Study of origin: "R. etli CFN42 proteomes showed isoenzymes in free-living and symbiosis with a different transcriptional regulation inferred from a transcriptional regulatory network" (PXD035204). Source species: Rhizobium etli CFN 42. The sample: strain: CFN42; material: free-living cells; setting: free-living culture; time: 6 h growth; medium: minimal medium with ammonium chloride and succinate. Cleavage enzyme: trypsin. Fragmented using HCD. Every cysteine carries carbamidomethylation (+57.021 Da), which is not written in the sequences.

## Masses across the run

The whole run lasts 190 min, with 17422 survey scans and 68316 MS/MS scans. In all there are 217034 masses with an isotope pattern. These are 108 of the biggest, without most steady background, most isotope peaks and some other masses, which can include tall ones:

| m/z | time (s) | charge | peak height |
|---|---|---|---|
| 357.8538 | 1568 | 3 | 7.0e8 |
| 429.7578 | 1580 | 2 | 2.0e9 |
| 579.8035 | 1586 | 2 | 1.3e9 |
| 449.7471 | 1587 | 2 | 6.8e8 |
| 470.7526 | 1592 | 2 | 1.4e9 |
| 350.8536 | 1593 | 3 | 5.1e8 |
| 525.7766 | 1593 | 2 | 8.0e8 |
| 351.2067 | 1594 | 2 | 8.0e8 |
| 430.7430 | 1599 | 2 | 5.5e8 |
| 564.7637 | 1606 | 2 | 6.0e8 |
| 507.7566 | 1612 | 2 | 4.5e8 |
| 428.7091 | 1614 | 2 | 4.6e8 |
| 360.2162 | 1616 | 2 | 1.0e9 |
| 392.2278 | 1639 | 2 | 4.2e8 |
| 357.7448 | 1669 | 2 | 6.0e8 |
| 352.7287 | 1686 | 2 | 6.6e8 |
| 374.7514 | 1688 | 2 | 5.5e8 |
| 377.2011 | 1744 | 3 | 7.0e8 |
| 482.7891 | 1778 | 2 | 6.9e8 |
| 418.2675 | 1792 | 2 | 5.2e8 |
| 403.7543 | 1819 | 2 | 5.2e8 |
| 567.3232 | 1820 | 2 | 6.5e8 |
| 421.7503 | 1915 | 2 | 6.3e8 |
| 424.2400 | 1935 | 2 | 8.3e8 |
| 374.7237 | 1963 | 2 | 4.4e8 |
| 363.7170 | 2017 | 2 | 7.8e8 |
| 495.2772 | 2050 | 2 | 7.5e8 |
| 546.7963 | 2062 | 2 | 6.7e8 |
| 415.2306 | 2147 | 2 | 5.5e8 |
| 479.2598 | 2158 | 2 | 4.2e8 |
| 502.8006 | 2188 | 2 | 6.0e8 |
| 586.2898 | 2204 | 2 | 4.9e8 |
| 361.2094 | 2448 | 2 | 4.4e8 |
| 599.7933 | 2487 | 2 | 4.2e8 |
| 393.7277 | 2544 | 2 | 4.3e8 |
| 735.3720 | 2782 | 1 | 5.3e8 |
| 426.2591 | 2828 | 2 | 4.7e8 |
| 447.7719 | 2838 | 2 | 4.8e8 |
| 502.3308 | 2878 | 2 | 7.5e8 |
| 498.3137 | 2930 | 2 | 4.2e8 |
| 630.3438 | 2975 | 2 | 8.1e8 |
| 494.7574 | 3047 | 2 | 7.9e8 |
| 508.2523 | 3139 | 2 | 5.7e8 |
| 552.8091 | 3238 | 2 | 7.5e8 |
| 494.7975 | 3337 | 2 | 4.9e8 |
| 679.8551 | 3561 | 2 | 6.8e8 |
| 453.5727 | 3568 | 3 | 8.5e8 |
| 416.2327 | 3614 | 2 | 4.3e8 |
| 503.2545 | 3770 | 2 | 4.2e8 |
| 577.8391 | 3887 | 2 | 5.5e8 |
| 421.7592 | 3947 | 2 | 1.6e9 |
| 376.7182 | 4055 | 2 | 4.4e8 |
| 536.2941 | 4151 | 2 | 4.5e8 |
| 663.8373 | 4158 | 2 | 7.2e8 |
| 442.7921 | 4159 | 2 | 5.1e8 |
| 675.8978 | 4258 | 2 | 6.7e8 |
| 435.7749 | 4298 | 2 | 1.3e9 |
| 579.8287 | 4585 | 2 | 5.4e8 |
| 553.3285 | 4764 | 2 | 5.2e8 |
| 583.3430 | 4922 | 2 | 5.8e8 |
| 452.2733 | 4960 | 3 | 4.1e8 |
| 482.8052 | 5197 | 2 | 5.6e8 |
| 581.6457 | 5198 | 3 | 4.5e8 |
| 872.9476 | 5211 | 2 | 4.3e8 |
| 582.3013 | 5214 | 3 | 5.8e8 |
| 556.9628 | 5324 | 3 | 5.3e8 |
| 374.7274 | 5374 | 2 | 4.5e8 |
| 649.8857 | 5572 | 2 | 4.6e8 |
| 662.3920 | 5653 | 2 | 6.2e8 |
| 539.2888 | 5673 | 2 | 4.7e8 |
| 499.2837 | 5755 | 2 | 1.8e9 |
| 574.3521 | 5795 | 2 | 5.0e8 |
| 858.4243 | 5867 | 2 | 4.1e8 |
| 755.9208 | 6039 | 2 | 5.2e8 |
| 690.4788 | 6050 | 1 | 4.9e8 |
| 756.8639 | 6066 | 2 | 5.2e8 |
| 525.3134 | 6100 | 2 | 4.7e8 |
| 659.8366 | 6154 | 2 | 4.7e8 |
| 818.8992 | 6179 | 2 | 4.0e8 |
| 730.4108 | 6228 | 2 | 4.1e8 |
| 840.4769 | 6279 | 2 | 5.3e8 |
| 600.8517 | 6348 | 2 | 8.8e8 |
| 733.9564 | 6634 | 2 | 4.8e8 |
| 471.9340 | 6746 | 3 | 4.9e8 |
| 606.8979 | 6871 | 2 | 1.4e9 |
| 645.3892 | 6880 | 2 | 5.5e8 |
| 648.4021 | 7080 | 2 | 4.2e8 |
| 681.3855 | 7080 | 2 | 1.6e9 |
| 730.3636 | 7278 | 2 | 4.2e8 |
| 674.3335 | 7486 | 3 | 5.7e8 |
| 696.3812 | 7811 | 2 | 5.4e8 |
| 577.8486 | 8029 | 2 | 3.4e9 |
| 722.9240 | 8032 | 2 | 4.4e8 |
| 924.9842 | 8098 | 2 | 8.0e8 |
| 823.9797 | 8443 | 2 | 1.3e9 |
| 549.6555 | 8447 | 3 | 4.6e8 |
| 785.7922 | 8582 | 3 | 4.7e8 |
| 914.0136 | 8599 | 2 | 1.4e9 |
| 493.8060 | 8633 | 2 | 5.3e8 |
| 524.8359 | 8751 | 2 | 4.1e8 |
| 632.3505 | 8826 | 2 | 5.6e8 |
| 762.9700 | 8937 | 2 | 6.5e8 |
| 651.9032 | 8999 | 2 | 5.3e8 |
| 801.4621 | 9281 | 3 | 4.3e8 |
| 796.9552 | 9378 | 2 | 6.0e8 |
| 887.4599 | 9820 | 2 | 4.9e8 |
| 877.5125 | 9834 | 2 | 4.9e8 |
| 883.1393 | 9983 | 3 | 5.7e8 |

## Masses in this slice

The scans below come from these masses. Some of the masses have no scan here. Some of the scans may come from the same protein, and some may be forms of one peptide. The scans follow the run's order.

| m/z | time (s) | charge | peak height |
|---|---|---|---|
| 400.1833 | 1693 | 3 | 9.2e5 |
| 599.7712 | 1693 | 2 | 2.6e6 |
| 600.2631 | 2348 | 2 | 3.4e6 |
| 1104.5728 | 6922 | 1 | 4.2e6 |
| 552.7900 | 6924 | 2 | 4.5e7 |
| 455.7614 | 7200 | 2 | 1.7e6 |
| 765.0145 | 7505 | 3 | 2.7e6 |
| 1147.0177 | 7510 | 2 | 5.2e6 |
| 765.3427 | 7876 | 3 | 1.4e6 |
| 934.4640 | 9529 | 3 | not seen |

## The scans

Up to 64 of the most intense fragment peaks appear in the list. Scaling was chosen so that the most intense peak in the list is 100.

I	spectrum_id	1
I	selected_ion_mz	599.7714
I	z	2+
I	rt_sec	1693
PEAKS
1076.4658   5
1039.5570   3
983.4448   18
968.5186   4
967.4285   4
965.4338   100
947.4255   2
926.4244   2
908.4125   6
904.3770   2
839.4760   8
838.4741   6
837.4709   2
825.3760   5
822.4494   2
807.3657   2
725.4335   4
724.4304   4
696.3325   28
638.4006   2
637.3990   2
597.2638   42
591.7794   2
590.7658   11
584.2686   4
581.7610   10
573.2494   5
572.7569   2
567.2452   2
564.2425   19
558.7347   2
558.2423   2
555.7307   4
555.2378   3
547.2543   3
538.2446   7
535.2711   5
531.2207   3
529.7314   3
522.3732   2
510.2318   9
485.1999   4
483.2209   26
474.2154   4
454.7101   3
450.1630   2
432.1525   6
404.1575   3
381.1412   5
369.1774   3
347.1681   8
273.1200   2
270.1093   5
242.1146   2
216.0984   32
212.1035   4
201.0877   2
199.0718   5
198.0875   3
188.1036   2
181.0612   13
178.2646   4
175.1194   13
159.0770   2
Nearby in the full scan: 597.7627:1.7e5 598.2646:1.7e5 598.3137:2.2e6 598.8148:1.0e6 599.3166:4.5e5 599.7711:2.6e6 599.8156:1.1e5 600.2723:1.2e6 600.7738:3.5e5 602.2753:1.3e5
Peaks accounted for: 175.12: y1+ | 347.17: y3+ | 510.23: y4+ | 597.26: y5+ | 696.33: y6+ | 825.38: y7+ | 926.42: y8+ | 983.44: y9+ | 216.10: b2+ | 273.12: b3+ | 807.37: y7-H2O+ | 908.41: y8-H2O+ | 454.71: y8-H2O++ | 965.43: y9-H2O+ | 483.22: y9-H2O++ | 547.25: y10-H2O++ | 198.09: b2-H2O+ | 199.07: b2-NH3+ | 485.20: b5-H2O+ | 584.27: b6-H2O+ | 188.10: a2+ | 590.77: parent-H2O++ | 159.08: internal GT
Call: SQGTEVSYGDR
Match probability: 99%

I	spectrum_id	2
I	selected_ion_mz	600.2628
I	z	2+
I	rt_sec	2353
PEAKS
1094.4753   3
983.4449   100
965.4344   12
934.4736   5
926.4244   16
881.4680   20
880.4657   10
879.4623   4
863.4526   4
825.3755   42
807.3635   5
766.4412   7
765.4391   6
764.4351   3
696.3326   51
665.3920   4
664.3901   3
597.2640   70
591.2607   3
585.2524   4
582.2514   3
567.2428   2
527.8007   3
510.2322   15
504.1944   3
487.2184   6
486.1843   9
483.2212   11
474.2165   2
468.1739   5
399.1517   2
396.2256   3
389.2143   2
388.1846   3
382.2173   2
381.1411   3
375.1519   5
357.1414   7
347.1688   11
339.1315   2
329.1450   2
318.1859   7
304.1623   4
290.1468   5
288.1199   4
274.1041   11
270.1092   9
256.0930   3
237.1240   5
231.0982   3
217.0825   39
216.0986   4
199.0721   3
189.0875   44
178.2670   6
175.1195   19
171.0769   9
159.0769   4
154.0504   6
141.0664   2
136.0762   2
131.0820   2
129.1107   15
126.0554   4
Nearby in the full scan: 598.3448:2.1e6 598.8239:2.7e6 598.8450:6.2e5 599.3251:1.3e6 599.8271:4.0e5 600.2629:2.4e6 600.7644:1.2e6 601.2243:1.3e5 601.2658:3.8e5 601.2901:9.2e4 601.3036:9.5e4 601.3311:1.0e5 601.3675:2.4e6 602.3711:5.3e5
Compared with scan 1, the neutral mass is about 0.98 Da heavier. Recurring here: that scan's y1+, y3+, y4+, y5+, y6+, y7+, y8+ and y9+. Moved by the same mass: that scan's b2+ to 217.08, b3+ to 274.10.
Peaks accounted for: 175.12: y1+ | 290.15: y2+ | 347.17: y3+ | 510.23: y4+ | 597.26: y5+ | 696.33: y6+ | 825.38: y7+ | 926.42: y8+ | 983.44: y9+ | 217.08: b2+ | 274.10: b3+ | 375.15: b4+ | 504.19: b5+ | 807.36: y7-H2O+ | 965.43: y9-H2O+ | 483.22: y9-H2O++ | 1094.48: y10-H2O+ | 199.07: b2-H2O+ | 256.09: b3-H2O+ | 357.14: b4-H2O+ | 486.18: b5-H2O+ | 585.25: b6-H2O+ | 189.09: a2+ | 591.26: parent-H2O++ | 131.08: internal GT-CO | 141.07: internal GT-H2O | 159.08: internal GT | 231.10: internal TE | 270.11: internal Q(+0.98)GT-H2O | 288.12: internal Q(+0.98)GT | 136.08: imm Y
Call: SQ(+0.98)GTEVSYGDR
Match probability: 98%

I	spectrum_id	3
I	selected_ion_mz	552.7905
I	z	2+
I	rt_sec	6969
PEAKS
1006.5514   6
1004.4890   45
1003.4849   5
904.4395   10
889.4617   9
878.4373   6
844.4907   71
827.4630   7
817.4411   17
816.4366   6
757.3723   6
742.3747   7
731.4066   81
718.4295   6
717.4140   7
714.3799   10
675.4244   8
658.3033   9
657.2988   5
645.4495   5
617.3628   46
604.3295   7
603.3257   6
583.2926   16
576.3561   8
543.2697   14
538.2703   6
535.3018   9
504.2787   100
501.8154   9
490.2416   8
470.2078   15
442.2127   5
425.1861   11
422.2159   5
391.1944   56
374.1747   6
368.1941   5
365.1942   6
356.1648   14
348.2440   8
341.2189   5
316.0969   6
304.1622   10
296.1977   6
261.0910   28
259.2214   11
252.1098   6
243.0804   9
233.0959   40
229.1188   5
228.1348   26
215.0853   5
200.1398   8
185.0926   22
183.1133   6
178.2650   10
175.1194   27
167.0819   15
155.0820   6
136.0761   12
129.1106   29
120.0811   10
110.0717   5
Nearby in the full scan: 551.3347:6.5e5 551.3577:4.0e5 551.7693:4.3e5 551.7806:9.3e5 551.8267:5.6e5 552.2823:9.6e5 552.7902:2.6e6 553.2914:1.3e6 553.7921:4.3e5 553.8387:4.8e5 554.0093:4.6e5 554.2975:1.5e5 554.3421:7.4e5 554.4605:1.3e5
Peaks accounted for: 175.12: y1+ | 304.16: y2+ | 391.19: y3+ | 504.28: y4+ | 617.36: y5+ | 731.41: y6+ | 844.49: y7+ | 261.09: b2+ | 374.17: b3+ | 714.38: b6+ | 827.46: y7-NH3+ | 243.08: b2-H2O+ | 356.16: b3-H2O+ | 470.21: b4-H2O+ | 583.29: b5-H2O+ | 233.10: a2+ | 200.14: internal LN-CO | 228.13: internal LN | 341.22: internal LNI
Call: EMLNILSER
Match probability: 99%

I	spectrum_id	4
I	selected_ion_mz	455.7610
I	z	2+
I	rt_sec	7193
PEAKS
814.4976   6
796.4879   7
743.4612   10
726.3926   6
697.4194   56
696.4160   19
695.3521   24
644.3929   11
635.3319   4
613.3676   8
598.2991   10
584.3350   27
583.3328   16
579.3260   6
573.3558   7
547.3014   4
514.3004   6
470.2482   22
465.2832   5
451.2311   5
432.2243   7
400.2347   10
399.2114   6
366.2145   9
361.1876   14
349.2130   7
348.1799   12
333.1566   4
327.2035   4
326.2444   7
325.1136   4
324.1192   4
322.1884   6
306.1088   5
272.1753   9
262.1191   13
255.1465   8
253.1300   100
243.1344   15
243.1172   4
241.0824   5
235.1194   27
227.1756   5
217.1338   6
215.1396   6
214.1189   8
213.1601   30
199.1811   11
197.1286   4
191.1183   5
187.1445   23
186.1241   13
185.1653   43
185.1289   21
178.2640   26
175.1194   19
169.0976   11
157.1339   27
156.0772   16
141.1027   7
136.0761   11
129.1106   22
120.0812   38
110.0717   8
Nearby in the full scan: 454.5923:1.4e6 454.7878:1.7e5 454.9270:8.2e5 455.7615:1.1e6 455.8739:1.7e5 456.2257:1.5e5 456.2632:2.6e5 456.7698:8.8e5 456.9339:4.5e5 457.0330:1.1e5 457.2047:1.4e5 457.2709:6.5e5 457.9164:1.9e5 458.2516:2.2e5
Peaks accounted for: 156.08: y1+ | 253.13: y2+ | 366.21: y3+ | 465.28: y4+ | 579.33: y5+ | 726.39: y6+ | 185.13: b2+ | 235.12: y2-H2O+ | 157.13: a2+ | 327.20: internal NVI | 333.16: internal AFN | 361.19: internal FNV | 432.22: internal AFNV | 110.07: imm H | 120.08: imm F
Call: IAFNVIPH
Match probability: 99%

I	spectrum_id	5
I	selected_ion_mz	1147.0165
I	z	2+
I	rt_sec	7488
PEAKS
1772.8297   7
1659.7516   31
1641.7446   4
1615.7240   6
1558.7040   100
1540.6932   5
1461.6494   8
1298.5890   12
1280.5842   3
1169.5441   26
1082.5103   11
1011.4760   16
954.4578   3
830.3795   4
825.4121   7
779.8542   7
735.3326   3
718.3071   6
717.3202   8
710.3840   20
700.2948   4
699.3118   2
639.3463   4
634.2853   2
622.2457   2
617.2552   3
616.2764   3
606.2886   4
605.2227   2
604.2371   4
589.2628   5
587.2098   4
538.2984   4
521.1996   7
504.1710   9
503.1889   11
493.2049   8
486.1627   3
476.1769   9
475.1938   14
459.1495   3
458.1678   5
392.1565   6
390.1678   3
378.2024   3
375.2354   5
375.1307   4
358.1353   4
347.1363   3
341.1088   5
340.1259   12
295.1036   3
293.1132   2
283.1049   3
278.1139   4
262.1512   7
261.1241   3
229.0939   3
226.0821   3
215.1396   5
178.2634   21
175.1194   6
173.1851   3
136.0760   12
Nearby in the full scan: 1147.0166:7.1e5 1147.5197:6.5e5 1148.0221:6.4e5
Peaks accounted for: 175.12: y1+ | 262.15: y2+ | 375.24: y3+ | 538.30: y4+ | 639.35: y5+ | 710.38: y6+ | 825.41: y7+ | 954.46: y8+ | 1011.48: y9+ | 1082.51: y10+ | 1169.54: y11+ | 1298.59: y12+ | 1461.65: y13+ | 1558.70: y14+ | 779.85: y14++ | 1659.75: y15+ | 830.38: y15++ | 1772.83: y16+ | 358.14: b4+ | 521.20: b5+ | 634.29: b6+ | 735.33: b7+ | 1280.58: y12-H2O+ | 1540.69: y14-H2O+ | 1641.74: y15-H2O+ | 226.08: b2-H2O+ | 283.10: b3-H2O+ | 340.13: b4-H2O+ | 341.11: b4-NH3+ | 503.19: b5-H2O+ | 504.17: b5-NH3+ | 616.28: b6-H2O+ | 617.26: b6-NH3+ | 717.32: b7-H2O+ | 718.31: b7-NH3+ | 493.20: a5+ | 606.29: a6+ | 215.14: internal IT | 229.09: internal NGG | 261.12: internal PY | 278.11: internal GGY | 293.11: internal YE | 378.20: internal YIT | 390.17: internal PYE | 392.16: internal NGGY | 136.08: imm Y
Call: ENGGYITPYESAGEDATYISR
Match probability: 99%

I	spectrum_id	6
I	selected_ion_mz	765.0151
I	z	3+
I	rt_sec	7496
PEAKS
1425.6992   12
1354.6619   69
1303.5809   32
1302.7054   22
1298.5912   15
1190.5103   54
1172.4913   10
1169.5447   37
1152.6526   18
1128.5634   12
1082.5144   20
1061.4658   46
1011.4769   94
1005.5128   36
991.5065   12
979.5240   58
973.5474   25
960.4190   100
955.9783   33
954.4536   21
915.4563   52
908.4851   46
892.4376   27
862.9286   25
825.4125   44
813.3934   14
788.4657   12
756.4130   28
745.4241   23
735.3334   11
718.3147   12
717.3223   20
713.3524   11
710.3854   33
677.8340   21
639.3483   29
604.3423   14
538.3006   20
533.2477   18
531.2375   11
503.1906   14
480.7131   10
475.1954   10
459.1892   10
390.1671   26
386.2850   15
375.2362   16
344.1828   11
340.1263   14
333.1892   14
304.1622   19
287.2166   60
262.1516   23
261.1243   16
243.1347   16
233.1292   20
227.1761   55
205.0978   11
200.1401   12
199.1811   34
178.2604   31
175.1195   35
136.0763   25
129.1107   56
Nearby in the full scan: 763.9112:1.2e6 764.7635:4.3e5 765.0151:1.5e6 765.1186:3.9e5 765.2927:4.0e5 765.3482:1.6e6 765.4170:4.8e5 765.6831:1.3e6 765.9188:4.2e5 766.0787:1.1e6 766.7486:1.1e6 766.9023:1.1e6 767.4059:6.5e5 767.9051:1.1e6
The same neutral mass as scan 5, at another charge and at about the same time. The peaks in common include that scan's y5+, y6+, y7+, y8+, y9+, y10+, y11+ and y12+.
Peaks accounted for: 175.12: y1+ | 262.15: y2+ | 375.24: y3+ | 538.30: y4+ | 639.35: y5+ | 710.39: y6+ | 825.41: y7+ | 954.45: y8+ | 1011.48: y9+ | 1082.51: y10+ | 1169.54: y11+ | 1298.59: y12+ | 735.33: b7+ | 533.25: y10-NH3++ | 340.13: b4-H2O+ | 503.19: b5-H2O+ | 717.32: b7-H2O+ | 390.17: internal PYE | 136.08: imm Y
Call: ENGGYITPYESAGEDATYISR
Match probability: 99%

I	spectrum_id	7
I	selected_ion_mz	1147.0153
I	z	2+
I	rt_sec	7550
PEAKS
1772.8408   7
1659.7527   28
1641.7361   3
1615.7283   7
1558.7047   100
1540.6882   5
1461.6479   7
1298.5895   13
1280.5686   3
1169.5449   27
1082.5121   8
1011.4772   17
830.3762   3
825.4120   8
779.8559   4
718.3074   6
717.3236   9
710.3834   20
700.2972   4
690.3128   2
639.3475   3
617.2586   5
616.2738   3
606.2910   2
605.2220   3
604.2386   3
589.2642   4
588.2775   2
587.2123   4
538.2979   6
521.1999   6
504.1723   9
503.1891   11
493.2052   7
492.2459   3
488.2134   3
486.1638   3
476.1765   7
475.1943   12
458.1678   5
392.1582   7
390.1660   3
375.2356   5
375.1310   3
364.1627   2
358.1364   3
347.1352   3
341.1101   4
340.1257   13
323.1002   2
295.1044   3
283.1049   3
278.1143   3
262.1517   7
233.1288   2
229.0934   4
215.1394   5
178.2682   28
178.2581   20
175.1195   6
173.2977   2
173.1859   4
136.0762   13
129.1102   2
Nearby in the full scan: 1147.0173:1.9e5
The same precursor as scan 5. Recurring here: scan 5's y11+, y12+, y13+, y14+, y14++, y15+, y15++ and y16+.
Peaks accounted for: 175.12: y1+ | 262.15: y2+ | 375.24: y3+ | 538.30: y4+ | 639.35: y5+ | 710.38: y6+ | 825.41: y7+ | 1011.48: y9+ | 1082.51: y10+ | 1169.54: y11+ | 1298.59: y12+ | 1461.65: y13+ | 1558.70: y14+ | 779.86: y14++ | 1659.75: y15+ | 830.38: y15++ | 1772.84: y16+ | 358.14: b4+ | 521.20: b5+ | 1280.57: y12-H2O+ | 1540.69: y14-H2O+ | 1641.74: y15-H2O+ | 283.10: b3-H2O+ | 340.13: b4-H2O+ | 341.11: b4-NH3+ | 503.19: b5-H2O+ | 504.17: b5-NH3+ | 616.27: b6-H2O+ | 617.26: b6-NH3+ | 717.32: b7-H2O+ | 718.31: b7-NH3+ | 493.21: a5+ | 215.14: internal IT | 229.09: internal NGG | 278.11: internal GGY | 390.17: internal PYE | 392.16: internal NGGY | 136.08: imm Y
Call: ENGGYITPYESAGEDATYISR
Match probability: 99%

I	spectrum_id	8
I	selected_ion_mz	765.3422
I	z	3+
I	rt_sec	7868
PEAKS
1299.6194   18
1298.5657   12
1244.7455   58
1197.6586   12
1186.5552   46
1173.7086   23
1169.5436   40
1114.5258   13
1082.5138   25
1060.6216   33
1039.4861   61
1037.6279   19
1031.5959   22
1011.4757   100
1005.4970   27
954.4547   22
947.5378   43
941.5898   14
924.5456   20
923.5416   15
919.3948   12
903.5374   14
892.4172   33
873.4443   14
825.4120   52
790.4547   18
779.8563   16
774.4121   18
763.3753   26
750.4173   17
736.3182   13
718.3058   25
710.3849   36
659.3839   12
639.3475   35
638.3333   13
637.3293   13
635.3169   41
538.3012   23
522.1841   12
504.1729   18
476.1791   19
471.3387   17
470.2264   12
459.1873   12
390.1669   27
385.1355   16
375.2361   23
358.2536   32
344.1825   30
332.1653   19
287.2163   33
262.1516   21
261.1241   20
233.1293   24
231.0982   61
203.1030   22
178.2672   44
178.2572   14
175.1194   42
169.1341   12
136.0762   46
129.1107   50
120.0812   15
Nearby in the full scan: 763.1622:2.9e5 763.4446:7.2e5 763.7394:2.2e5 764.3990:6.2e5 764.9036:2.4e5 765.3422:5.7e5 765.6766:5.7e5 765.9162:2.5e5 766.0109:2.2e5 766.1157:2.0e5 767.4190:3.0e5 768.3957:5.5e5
Against scan 6, this peptide measures about 0.98 Da heavier. Shared peaks include scan 6's y4+, y5+, y6+, y7+, y8+, y9+, y10+ and y11+. Moved by the same mass: scan 6's b7+ to 736.32.
Peaks accounted for: 175.12: y1+ | 262.15: y2+ | 375.24: y3+ | 538.30: y4+ | 639.35: y5+ | 710.38: y6+ | 825.41: y7+ | 954.45: y8+ | 1011.48: y9+ | 1082.51: y10+ | 1169.54: y11+ | 779.86: y14++ | 522.18: b5+ | 736.32: b7+ | 504.17: b5-H2O+ | 718.31: b7-H2O+ | 390.17: internal PYE | 136.08: imm Y
Call: EN(+0.98)GGYITPYESAGEDATYISR
Match probability: 90%

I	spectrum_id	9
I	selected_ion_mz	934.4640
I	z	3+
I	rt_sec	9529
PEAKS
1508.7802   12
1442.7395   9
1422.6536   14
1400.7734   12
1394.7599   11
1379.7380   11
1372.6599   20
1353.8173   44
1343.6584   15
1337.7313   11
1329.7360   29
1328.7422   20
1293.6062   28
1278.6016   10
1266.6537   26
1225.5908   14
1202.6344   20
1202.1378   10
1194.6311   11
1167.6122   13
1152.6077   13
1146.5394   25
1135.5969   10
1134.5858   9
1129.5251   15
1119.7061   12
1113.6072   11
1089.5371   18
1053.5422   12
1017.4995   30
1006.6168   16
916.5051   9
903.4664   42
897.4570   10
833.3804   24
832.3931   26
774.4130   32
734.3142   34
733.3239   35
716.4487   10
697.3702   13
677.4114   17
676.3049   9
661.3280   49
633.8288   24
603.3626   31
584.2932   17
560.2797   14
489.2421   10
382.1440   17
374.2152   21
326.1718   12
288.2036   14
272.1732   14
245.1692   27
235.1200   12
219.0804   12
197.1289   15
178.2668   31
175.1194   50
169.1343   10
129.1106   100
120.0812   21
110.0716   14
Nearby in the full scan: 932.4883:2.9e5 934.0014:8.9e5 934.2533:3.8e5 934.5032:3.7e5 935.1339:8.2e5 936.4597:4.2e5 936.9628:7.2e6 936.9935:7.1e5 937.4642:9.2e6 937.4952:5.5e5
Peaks accounted for: 175.12: y1+ | 374.22: y3+ | 489.24: y4+ | 560.28: y5+ | 661.33: y6+ | 774.41: y7+ | 1017.50: y9+ | 1146.54: y10+ | 1293.61: y11+ | 1422.65: y12+ | 197.13: b2+ | 1053.54: b10+ | 1152.61: b11+ | 1266.65: b12+ | 633.83: b12++ | 1379.74: b13+ | 1508.78: b14+ | 1129.53: y10-NH3+ | 169.13: a2+ | 110.07: imm H | 120.08: imm F
Call: VPVFIGHSESVNIEFENEITADQAR
Match probability: 99%

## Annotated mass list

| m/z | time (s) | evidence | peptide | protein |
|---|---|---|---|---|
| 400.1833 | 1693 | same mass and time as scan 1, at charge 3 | SQGTEVSYGDR | asd |
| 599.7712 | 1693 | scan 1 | SQGTEVSYGDR | asd |
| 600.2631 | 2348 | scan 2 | SQ(+0.98)GTEVSYGDR | asd |
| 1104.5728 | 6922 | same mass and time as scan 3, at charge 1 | EMLNILSER | asd |
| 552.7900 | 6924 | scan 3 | EMLNILSER | asd |
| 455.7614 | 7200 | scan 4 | IAFNVIPH | asd |
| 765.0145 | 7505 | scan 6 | ENGGYITPYESAGEDATYISR | asd |
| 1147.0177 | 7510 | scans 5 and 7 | ENGGYITPYESAGEDATYISR | asd |
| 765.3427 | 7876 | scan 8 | EN(+0.98)GGYITPYESAGEDATYISR | asd |
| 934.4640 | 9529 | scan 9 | VPVFIGHSESVNIEFENEITADQAR | asd |

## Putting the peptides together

- Scans 1, 2, 3, 4, 5, 6, 7, 8 and 9: 5 peptides of Aspartate-semialdehyde dehydrogenase (asd, Q2K2U3). These scans cover residues 17-25, 40-50, 192-199, 236-260 and 276-296 of its 344 residues.